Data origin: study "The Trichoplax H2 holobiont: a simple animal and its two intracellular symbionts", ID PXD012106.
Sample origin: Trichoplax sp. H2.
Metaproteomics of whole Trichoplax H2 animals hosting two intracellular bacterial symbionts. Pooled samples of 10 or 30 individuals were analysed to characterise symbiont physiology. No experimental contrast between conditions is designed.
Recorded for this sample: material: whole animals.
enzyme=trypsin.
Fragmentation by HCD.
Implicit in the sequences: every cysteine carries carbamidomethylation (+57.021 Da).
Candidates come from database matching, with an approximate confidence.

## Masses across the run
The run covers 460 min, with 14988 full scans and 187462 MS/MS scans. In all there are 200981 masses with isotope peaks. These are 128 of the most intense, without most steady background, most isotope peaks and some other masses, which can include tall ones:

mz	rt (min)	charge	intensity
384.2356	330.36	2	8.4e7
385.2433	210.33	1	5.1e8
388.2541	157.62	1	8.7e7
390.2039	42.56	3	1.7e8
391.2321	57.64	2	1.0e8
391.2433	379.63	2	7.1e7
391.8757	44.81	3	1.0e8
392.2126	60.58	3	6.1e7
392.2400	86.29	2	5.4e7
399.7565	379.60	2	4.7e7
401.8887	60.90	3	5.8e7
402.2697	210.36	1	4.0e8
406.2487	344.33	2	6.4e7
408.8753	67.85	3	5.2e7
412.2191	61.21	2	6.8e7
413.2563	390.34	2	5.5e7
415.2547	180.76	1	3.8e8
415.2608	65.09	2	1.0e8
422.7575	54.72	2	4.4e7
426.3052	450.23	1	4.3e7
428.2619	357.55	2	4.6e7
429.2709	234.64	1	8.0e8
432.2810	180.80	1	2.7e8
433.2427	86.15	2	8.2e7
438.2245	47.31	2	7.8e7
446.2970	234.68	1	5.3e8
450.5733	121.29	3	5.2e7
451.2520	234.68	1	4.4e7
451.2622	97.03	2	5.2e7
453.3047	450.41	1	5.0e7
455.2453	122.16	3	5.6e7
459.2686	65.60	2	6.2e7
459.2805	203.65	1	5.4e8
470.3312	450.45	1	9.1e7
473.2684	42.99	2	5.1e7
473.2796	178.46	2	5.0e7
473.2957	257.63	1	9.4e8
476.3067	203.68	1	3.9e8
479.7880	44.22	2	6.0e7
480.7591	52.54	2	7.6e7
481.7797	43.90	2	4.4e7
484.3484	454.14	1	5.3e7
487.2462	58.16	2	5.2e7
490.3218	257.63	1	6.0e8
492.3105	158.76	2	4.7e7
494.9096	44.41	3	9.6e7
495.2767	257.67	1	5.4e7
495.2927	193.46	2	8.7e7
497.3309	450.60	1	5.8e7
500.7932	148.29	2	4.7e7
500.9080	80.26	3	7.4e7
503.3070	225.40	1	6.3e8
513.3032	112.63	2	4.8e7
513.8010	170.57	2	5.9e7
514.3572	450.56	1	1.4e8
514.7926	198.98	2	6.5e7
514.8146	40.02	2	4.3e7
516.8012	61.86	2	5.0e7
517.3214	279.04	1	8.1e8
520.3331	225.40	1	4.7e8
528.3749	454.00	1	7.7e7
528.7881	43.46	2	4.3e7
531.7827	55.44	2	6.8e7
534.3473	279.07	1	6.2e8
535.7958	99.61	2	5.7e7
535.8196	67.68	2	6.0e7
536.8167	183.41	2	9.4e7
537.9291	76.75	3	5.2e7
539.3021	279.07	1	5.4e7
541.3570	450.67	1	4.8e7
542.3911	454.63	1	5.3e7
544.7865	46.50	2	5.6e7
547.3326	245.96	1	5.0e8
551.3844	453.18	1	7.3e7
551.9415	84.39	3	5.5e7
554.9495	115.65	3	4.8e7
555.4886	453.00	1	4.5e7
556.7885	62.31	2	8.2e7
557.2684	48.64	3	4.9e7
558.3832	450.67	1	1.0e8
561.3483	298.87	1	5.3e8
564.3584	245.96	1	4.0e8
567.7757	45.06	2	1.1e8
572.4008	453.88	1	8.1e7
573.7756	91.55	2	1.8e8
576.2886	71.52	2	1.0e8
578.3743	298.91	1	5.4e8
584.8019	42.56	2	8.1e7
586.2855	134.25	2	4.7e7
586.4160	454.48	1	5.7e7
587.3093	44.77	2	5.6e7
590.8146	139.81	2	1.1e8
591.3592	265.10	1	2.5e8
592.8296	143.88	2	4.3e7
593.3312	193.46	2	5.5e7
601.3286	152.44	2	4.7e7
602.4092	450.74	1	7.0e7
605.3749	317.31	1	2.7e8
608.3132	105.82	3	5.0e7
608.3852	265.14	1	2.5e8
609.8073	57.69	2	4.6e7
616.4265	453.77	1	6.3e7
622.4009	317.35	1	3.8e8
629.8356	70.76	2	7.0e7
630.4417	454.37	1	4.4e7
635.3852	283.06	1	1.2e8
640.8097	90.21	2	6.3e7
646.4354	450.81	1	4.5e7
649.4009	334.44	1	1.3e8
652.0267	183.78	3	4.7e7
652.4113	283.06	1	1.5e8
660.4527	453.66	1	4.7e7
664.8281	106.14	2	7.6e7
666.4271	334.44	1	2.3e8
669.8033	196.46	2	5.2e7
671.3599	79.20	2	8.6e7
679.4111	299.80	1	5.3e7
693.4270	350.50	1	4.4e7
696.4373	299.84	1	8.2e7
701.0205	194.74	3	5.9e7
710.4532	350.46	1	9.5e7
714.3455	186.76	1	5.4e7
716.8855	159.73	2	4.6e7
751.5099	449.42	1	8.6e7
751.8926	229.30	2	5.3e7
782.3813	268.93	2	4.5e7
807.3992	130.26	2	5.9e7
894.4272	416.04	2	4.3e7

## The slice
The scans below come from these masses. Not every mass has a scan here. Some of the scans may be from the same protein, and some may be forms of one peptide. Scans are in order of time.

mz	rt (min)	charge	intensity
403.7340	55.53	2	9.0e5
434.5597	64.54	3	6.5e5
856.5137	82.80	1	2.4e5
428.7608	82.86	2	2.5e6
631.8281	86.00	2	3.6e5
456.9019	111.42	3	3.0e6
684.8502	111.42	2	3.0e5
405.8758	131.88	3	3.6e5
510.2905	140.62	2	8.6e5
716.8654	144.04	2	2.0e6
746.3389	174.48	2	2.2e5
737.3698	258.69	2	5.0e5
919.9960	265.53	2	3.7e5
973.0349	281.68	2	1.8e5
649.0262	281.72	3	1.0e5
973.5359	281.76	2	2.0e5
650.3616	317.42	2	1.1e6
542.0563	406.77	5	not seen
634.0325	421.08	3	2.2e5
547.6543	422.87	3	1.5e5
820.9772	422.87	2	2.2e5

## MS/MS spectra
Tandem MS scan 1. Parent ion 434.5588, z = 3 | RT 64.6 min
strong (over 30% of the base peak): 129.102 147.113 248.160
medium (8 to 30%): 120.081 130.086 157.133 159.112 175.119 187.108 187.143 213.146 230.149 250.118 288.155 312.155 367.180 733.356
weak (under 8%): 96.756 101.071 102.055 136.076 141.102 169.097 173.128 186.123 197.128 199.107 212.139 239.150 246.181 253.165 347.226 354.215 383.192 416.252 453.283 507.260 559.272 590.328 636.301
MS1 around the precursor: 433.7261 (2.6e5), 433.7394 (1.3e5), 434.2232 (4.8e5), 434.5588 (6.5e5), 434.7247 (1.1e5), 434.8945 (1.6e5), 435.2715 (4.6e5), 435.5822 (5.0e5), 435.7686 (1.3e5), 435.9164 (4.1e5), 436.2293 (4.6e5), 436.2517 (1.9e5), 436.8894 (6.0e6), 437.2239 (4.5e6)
Proposed peptide: GKAPVDPECSLK selected as M+1
Conf.: almost certain
From: Poly [ADP-ribose] polymerase (TRIADDRAFT_23639, B3RVK2, Trichoplax adhaerens)
What each peak is:
  102.055 imm. E
  120.081 b3-H2O(2+)
  129.102 y1-H2O
  130.086 y1-NH3
  147.113 y1
  169.097 b2-NH3
  186.123 b2
  239.150 b3-H2O
  312.155 internal PVD
  347.226 y3
  354.215 b4
  367.180 y6(2+)
  383.192 internal APVD
  453.283 b5
  507.260 y4
  636.301 y5
  733.356 y6

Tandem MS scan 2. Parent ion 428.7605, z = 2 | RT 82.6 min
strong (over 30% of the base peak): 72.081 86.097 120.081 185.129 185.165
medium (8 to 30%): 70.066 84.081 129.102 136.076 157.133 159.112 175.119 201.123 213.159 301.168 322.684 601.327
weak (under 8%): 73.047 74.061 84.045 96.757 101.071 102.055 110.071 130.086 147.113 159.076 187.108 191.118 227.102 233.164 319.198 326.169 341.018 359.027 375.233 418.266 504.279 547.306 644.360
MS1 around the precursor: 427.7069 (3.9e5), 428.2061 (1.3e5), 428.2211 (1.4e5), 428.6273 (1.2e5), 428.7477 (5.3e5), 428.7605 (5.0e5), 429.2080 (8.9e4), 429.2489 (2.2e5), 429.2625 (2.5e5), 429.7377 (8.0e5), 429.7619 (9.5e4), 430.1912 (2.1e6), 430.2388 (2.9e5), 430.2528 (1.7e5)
Proposed peptide: VLPEVTAK
Conf.: almost certain
From: Beta-hexosaminidase (TRIADDRAFT_30868, B3S8D4, Trichoplax adhaerens)
What each peak is:
  70.066 imm. P
  72.081 imm. V
  74.061 imm. T
  84.045 imm. E-H2O
  84.081 imm. K-NH3
  86.097 imm. L/I
  102.055 imm. E
  129.102 y1-H2O
  130.086 y1-NH3
  147.113 y1
  185.165 a2
  201.123 y2-NH3
  213.159 b2
  227.102 internal PE
  319.198 y3
  322.684 y6(2+)
  326.169 internal PEV
  418.266 y4
  547.306 y5
  644.360 y6

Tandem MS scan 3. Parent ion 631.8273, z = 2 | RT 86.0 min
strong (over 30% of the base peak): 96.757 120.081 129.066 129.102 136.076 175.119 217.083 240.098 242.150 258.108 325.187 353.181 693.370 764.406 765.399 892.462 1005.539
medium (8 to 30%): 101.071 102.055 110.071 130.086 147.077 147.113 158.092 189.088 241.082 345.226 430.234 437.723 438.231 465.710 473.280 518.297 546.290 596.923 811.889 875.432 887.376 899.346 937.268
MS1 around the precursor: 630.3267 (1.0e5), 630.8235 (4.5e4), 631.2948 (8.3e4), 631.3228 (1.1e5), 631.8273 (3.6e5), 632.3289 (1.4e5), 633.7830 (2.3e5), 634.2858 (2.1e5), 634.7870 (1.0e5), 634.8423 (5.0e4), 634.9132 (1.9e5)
Proposed peptide: EQIQAGYQAVR
Conf.: almost certain
From: Poly [ADP-ribose] polymerase (TRIADDRAFT_23639, B3RVK2, Trichoplax adhaerens)
What each peak is:
  101.071 imm. Q
  102.055 a1
  129.066 internal AG
  136.076 imm. Y
  158.092 y1-NH3
  175.119 y1
  240.098 b2-H2O
  241.082 b2-NH3
  242.150 internal QI
  258.108 b2
  345.226 y3
  353.181 b3-H2O
  438.231 y8-NH3(2+)
  473.280 y4
  693.370 y6
  764.406 y7
  875.432 y8-NH3
  892.462 y8
  1005.539 y9

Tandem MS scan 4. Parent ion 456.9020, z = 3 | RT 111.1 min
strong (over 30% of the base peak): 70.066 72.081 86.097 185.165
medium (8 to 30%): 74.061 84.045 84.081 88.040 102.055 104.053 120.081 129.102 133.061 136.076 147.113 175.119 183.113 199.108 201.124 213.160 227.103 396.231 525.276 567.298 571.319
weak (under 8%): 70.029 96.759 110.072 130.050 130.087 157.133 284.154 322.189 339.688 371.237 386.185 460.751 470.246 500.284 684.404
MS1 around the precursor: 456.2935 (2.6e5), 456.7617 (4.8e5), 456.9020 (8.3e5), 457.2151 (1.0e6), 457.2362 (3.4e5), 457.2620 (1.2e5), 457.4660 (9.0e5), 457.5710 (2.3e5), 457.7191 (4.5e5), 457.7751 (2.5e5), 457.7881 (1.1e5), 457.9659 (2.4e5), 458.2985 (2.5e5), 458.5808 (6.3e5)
Proposed peptide: VIPEFDTPGHTR
Conf.: highly likely
From: Beta-hexosaminidase (TRIADDRAFT_30868, B3S8D4, Trichoplax adhaerens)
What each peak is:
  70.066 imm. P
  72.081 imm. V
  74.061 imm. T
  84.045 imm. E-H2O
  86.097 imm. L/I
  88.040 imm. D
  102.055 imm. E
  110.072 imm. H
  120.081 imm. F
  175.119 y1
  185.165 a2
  199.108 internal TP
  213.160 b2
  227.103 internal PE
  284.154 y5(2+)
  386.185 y10(3+)
  470.246 y4
  567.298 y5

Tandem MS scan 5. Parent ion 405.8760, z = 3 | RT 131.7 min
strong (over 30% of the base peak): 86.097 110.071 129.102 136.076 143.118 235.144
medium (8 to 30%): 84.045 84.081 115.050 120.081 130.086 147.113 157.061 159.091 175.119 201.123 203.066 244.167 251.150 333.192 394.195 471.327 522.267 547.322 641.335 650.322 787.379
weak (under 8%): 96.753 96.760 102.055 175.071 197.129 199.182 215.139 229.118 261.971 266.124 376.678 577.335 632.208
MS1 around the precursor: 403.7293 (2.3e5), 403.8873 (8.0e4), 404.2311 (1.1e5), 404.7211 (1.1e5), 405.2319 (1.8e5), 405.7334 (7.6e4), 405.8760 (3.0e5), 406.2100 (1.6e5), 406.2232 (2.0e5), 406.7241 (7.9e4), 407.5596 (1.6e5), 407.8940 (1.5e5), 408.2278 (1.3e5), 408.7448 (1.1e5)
Proposed peptide: SDILHQAFER
Conf.: almost certain
From: Beta-hexosaminidase (TRIADDRAFT_30868, B3S8D4, Trichoplax adhaerens)
What each peak is:
  84.045 imm. E-H2O
  86.097 imm. L/I
  102.055 imm. E
  110.071 imm. H
  120.081 imm. F
  175.071 a2
  175.119 y1
  203.066 b2
  394.195 y6(2+)
  522.267 y4
  650.322 y5
  787.379 y6

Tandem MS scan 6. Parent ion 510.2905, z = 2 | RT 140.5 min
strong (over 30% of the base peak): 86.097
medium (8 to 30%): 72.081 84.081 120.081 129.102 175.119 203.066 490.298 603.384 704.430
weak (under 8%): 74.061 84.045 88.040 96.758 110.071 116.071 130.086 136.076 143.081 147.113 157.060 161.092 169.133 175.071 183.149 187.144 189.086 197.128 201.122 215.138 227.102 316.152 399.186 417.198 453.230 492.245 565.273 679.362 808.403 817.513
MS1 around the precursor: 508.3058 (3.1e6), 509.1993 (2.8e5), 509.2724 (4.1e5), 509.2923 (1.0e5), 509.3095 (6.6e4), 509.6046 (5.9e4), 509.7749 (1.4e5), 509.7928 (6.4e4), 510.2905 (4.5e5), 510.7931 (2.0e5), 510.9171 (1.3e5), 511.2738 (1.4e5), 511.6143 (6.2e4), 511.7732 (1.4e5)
Proposed peptide: SDLTITTIR
Conf.: almost certain
From: EGF-like domain-containing protein (TRIADDRAFT_52048, B3RLL8, Trichoplax adhaerens)
What each peak is:
  74.061 imm. T
  86.097 imm. L/I
  88.040 imm. D
  175.071 a2
  175.119 y1
  187.144 internal LT-CO
  197.128 internal LT-H2O
  203.066 b2
  215.138 internal LT
  316.152 b3
  399.186 b4-H2O
  417.198 b4
  490.298 y4
  603.384 y5
  704.430 y6
  817.513 y7

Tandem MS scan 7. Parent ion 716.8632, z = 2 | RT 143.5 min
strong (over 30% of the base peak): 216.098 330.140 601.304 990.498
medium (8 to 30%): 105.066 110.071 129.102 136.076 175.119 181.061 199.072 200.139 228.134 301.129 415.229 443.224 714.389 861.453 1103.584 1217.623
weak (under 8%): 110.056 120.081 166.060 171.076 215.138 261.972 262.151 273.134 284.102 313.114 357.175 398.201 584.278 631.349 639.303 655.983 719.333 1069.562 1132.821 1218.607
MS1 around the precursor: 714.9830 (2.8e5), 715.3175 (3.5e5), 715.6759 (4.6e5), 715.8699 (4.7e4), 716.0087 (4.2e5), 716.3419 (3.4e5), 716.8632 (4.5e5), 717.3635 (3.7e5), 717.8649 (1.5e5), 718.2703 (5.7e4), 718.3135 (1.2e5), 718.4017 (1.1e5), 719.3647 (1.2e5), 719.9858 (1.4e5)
Proposed peptide: SQNIEFIPNQSR
Conf.: almost certain
From: EGF-like domain-containing protein (TRIADDRAFT_52048, B3RLL8, Trichoplax adhaerens)
What each peak is:
  120.081 imm. F
  175.119 y1
  199.072 b2-NH3
  200.139 internal NI-CO
  216.098 b2
  228.134 internal NI
  262.151 y2
  313.114 b3-NH3
  330.140 b3
  357.175 internal NIE
  415.229 a4
  443.224 b4
  584.278 y5-NH3
  601.304 y5
  714.389 y6
  719.333 b6
  861.453 y7
  990.498 y8
  1103.584 y9
  1217.623 y10

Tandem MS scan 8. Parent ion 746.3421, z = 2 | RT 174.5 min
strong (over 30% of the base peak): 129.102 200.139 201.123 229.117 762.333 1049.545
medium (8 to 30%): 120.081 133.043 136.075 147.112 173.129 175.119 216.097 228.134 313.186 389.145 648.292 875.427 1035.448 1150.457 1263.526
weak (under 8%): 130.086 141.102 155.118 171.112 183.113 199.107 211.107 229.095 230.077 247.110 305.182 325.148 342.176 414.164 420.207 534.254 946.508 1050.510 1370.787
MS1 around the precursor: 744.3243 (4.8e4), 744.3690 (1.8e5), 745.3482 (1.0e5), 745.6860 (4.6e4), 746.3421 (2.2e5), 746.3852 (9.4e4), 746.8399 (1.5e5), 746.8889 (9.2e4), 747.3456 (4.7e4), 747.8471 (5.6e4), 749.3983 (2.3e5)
Proposed peptide: DILDCINNNDTGK
Conf.: almost certain
From: Poly [ADP-ribose] polymerase (TRIADDRAFT_23639, B3RVK2, Trichoplax adhaerens)
What each peak is:
  129.102 y1-H2O
  130.086 y1-NH3
  133.043 imm. C(cam)
  147.112 y1
  200.139 internal IN-CO
  201.123 a2
  211.107 b2-H2O
  228.134 internal IN
  229.117 b2
  230.077 internal ND
  305.182 y3
  342.176 internal INN
  389.145 internal LDC
  420.207 y4
  534.254 y5
  648.292 y6
  762.333 y7
  875.427 y8
  1035.448 y9

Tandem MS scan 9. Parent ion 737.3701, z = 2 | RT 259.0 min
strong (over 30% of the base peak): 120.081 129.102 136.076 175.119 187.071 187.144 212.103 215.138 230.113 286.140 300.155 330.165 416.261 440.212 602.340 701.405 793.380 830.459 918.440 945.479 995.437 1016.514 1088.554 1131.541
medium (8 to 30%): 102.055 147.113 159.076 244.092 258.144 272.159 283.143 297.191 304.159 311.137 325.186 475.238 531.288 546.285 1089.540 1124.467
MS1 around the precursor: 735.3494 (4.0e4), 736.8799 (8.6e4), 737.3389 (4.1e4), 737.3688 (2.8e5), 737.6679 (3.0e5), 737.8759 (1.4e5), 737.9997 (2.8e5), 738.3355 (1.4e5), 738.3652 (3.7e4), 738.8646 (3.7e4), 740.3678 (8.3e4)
Proposed peptide: GATLDADEVWGALR
Conf.: almost certain
From: Beta-hexosaminidase (TRIADDRAFT_30868, B3S8D4, Trichoplax adhaerens)
What each peak is:
  102.055 imm. E
  175.119 y1
  187.144 internal TL-CO
  212.103 b3-H2O
  215.138 internal TL
  230.113 b3
  325.186 b4-H2O
  330.165 internal TLD
  416.261 y4
  440.212 b5-H2O
  602.340 y5
  701.405 y6
  945.479 y8
  1016.514 y9
  1131.541 y10
Another precursor seems to contribute: DAIITGLNECESDFDQVER (3+, m/z 737.67): b2 187.071, b3 300.155, y2 304.159, y4 531.288, y6 793.380, y8 995.437

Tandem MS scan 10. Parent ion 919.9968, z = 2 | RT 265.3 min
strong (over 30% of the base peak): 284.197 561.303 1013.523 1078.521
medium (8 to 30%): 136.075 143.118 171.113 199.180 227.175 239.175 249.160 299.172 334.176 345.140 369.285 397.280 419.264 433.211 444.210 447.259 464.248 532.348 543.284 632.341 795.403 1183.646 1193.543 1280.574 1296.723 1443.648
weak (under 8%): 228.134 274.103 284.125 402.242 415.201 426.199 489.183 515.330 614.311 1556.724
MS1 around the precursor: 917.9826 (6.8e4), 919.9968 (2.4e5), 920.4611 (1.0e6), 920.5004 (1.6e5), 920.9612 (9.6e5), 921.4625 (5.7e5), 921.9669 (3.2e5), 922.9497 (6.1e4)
Proposed peptide: VSDAAVIGIPNIDGGELAK
Conf.: about even
From: Luciferin 4-monooxygenase (TRIADDRAFT_1761, B3RXG5, Trichoplax adhaerens), if the peptide is right
What each peak is:
  284.125 b3-H2O
  426.199 b5-H2O
  444.210 b5
  543.284 b6
  1013.523 y10
  1183.646 y12
  1296.723 y13
Another precursor seems to contribute: GLILYSDPADYAPPGYK (2+, m/z 920.46): b2 171.113, b3 284.197, b4 397.280, y5 561.303, y6 632.341, y7 795.403, y10 1078.521, y13 1443.648

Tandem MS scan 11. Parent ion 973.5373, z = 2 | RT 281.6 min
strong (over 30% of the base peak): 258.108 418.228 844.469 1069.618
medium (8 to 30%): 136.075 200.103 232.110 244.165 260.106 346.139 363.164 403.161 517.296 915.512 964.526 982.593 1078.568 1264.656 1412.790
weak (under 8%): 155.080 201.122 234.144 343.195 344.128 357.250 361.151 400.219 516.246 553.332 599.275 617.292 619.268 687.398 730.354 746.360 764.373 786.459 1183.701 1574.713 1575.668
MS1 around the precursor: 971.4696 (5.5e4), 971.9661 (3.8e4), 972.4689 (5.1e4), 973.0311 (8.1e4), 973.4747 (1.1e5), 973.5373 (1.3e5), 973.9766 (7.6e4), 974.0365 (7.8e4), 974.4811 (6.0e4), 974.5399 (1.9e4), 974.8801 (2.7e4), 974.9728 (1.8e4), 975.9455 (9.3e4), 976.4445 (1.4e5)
Proposed peptide: QAYGLTELSPVVAVVPSSK selected as M+1
Conf.: almost certain
From: Luciferin 4-monooxygenase (TRIADDRAFT_1761, B3RXG5, Trichoplax adhaerens)
What each peak is:
  136.075 imm. Y
  200.103 b2
  201.122 internal LS
  234.144 y2
  346.139 b3-NH3
  363.164 b3
  400.219 y4-H2O
  403.161 b4-NH3
  418.228 y4
  516.246 b5-NH3
  517.296 y5
  617.292 b6-NH3
  687.398 y7
  786.459 y8
  964.526 precursor-NH3(2+)
  982.593 y10
  1069.618 y11
  1412.790 y14

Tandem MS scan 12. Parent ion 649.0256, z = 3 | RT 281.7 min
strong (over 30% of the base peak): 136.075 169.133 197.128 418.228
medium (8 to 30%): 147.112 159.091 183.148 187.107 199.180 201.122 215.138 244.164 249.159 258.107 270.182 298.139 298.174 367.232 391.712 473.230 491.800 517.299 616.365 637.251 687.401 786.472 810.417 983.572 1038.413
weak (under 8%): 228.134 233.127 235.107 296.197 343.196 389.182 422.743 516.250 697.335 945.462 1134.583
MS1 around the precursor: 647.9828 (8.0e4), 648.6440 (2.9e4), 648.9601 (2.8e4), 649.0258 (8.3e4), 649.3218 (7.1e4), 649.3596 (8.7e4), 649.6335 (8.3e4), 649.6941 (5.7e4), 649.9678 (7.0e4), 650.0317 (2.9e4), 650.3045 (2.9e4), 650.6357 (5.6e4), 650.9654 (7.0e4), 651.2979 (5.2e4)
Proposed peptide: QAYGLTELSPVVAVVPSSK
Conf.: highly likely
From: Luciferin 4-monooxygenase (TRIADDRAFT_1761, B3RXG5, Trichoplax adhaerens)
What each peak is:
  136.075 imm. Y
  147.112 y1
  169.133 internal PV-CO
  197.128 internal PV
  201.122 internal LS
  215.138 internal LT
  235.107 internal AY
  270.182 internal VVA
  296.197 internal PVV
  298.174 internal LSP
  367.232 internal PVVA
  418.228 y4
  491.800 y10(2+)
  516.250 b5-NH3
  517.299 y5
  616.365 y6
  687.401 y7
  786.472 y8
  945.462 b9-H2O

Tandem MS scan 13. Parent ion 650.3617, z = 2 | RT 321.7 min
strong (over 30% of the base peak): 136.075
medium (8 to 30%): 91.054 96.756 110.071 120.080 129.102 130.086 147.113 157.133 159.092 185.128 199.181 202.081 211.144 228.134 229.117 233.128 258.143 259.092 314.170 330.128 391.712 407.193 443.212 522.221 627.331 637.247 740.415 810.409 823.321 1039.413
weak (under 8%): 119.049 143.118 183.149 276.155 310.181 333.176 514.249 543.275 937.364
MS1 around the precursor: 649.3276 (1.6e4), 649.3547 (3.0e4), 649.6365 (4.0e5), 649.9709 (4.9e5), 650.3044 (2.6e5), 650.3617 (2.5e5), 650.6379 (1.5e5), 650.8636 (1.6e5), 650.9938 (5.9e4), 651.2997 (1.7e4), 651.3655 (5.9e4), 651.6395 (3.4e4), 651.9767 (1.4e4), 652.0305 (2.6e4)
Proposed peptide: LAEEIAILNSNL
Conf.: almost certain
From: Dolichyl-diphosphooligosaccharide--protein glycosyltransferase subunit 1 (TRIADDRAFT_56383, B3RXZ4, Trichoplax adhaerens)
What each peak is:
  157.133 a2
  185.128 b2
  228.134 y2-H2O
  229.117 y2-NH3
  314.170 b3
  333.176 y3
  443.212 b4
  543.275 y5-NH3
  627.331 b6
  740.415 b7

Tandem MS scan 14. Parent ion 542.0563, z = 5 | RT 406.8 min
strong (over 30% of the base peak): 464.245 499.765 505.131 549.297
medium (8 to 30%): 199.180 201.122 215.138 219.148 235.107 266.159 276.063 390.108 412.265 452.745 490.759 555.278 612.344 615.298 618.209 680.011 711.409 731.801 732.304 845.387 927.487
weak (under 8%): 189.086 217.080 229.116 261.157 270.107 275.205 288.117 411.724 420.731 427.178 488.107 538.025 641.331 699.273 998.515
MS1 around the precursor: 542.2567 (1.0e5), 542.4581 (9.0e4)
Proposed peptide: CDNDITEKELEDFVASEVAEHKK
Conf.: almost certain
From: Luciferin 4-monooxygenase (TRIADDRAFT_1761, B3RXG5, Trichoplax adhaerens)
What each peak is:
  189.086 internal SE-CO
  201.122 internal DI-CO
  215.138 internal IT
  217.080 internal SE
  229.116 internal DI
  266.159 internal HK
  270.107 internal ASE-H2O
  275.205 y2
  276.063 b2
  288.117 internal ASE
  390.108 b3
  411.724 y7-H2O(2+)
  412.265 y3
  420.731 y7(2+)
  464.245 y8(2+)
  488.107 b4-NH3
  490.759 y9-H2O(2+)
  499.765 y9(2+)
  505.131 b4
  549.297 y10(2+)
  612.344 y5
  618.209 b5
  711.409 y6
  731.801 b12(2+)
  732.304 b12(2+) iso1
  927.487 y8
  998.515 y9

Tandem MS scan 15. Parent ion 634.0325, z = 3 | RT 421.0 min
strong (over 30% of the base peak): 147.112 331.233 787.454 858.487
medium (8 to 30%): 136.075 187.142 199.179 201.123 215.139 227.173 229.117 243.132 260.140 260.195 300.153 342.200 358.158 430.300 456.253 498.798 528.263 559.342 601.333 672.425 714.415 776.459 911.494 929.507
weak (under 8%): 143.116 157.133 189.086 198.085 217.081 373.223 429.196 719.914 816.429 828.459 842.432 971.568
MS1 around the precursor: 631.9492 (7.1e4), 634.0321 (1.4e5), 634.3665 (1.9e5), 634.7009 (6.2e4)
Proposed peptide: MKLDLLNTLADIEVALK
Conf.: almost certain
From: Poly [ADP-ribose] polymerase (TRIADDRAFT_23639, B3RVK2, Trichoplax adhaerens)
What each peak is:
  147.112 y1
  187.142 internal TL-CO
  199.179 internal LL-CO
  201.123 internal LD-CO
  215.139 internal TL
  227.173 internal LL
  229.117 internal LD
  243.132 internal IE
  260.140 b2
  260.195 y2
  300.153 internal LAD
  331.233 y3
  342.200 internal LDL
  358.158 internal DIE
  373.223 b3
  429.196 internal ADIE
  430.300 y4
  456.253 b8-H2O(2+)
  559.342 y5
  601.333 b5
  672.425 y6
  714.415 b6
  787.454 y7
  828.459 b7
  858.487 y8
  911.494 b8-H2O
  929.507 b8
  971.568 y9

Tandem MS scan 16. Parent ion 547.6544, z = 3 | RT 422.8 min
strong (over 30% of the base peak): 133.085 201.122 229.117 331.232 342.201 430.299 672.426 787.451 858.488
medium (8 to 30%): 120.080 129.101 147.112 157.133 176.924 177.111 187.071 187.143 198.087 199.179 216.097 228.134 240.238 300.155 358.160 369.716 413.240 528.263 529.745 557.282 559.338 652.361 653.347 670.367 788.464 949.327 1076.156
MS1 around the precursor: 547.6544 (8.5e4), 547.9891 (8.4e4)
Relative to scan 15, the neutral mass is about 259.13 Da lighter. Recurring here: scan 15's y1, y3, y4, y5, y6, y7 and y8. Shifted by that mass: that scan's b5 to 342.201 (b3 here), b8 to 670.367 (b6 here).
Proposed peptide: LDLLNTLADIEVALK
Conf.: almost certain
From: Poly [ADP-ribose] polymerase (TRIADDRAFT_23639, B3RVK2, Trichoplax adhaerens)
What each peak is:
  129.101 y1-H2O
  147.112 y1
  187.071 internal AD
  198.087 internal NT-H2O
  201.122 a2
  216.097 internal NT
  228.134 internal LN
  229.117 b2
  300.155 internal LAD
  331.232 y3
  342.201 b3
  358.160 internal DIE
  413.240 internal LADI
  430.299 y4
  559.338 y5
  652.361 b6-H2O
  653.347 b6-NH3
  670.367 b6
  672.426 y6
  787.451 y7
  858.488 y8

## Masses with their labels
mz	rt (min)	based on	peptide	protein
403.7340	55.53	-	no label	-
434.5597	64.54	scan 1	GKAPVDPECSLK selected as M+1	Poly [ADP-ribose] polymerase (B3RVK2)
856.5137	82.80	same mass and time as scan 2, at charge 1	VLPEVTAK	Beta-hexosaminidase (B3S8D4)
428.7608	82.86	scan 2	VLPEVTAK	Beta-hexosaminidase (B3S8D4)
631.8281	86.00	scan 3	EQIQAGYQAVR	Poly [ADP-ribose] polymerase (B3RVK2)
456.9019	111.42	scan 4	VIPEFDTPGHTR	Beta-hexosaminidase (B3S8D4)
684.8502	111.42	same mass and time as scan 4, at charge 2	VIPEFDTPGHTR	Beta-hexosaminidase (B3S8D4)
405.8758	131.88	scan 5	SDILHQAFER	Beta-hexosaminidase (B3S8D4)
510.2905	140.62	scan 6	SDLTITTIR	EGF-like domain-containing protein (B3RLL8)
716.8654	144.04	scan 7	SQNIEFIPNQSR	EGF-like domain-containing protein (B3RLL8)
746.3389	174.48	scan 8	DILDCINNNDTGK	Poly [ADP-ribose] polymerase (B3RVK2)
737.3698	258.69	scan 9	GATLDADEVWGALR	Beta-hexosaminidase (B3S8D4)
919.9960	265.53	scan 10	VSDAAVIGIPNIDGGELAK (uncertain)	Luciferin 4-monooxygenase (B3RXG5), if the peptide is right
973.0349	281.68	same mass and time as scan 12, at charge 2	QAYGLTELSPVVAVVPSSK	Luciferin 4-monooxygenase (B3RXG5)
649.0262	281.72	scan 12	QAYGLTELSPVVAVVPSSK	Luciferin 4-monooxygenase (B3RXG5)
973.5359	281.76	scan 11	QAYGLTELSPVVAVVPSSK selected as M+1	Luciferin 4-monooxygenase (B3RXG5)
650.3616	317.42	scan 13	LAEEIAILNSNL	Dolichyl-diphosphooligosaccharide--protein glycosyltransferase subunit 1 (B3RXZ4)
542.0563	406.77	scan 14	CDNDITEKELEDFVASEVAEHKK	Luciferin 4-monooxygenase (B3RXG5)
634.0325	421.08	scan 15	MKLDLLNTLADIEVALK	Poly [ADP-ribose] polymerase (B3RVK2)
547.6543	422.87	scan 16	LDLLNTLADIEVALK	Poly [ADP-ribose] polymerase (B3RVK2)
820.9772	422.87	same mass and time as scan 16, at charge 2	LDLLNTLADIEVALK	Poly [ADP-ribose] polymerase (B3RVK2)

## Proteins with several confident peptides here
- Scans 1, 3, 8, 15 and 16: 5 peptides of Poly [ADP-ribose] polymerase (TRIADDRAFT_23639, B3RVK2, Trichoplax adhaerens). These scans cover residues 8-19, 185-208 and 241-257 of its 491 residues.
- Scans 2, 4, 5 and 9: 4 peptides of Beta-hexosaminidase (TRIADDRAFT_30868, B3S8D4, Trichoplax adhaerens). These scans cover residues 53-62, 122-135, 216-223 and 252-263 of its 525 residues.
- Scans 6 and 7: 2 peptides of EGF-like domain-containing protein (TRIADDRAFT_52048, B3RLL8, Trichoplax adhaerens). These scans cover residues 391-399 and 930-941 of its 1166 residues.
- Scans 11, 12 and 14: 2 peptides of Luciferin 4-monooxygenase (TRIADDRAFT_1761, B3RXG5, Trichoplax adhaerens). These scans cover residues 311-329 and 461-483 of its 508 residues. Scan 10 may belong here too.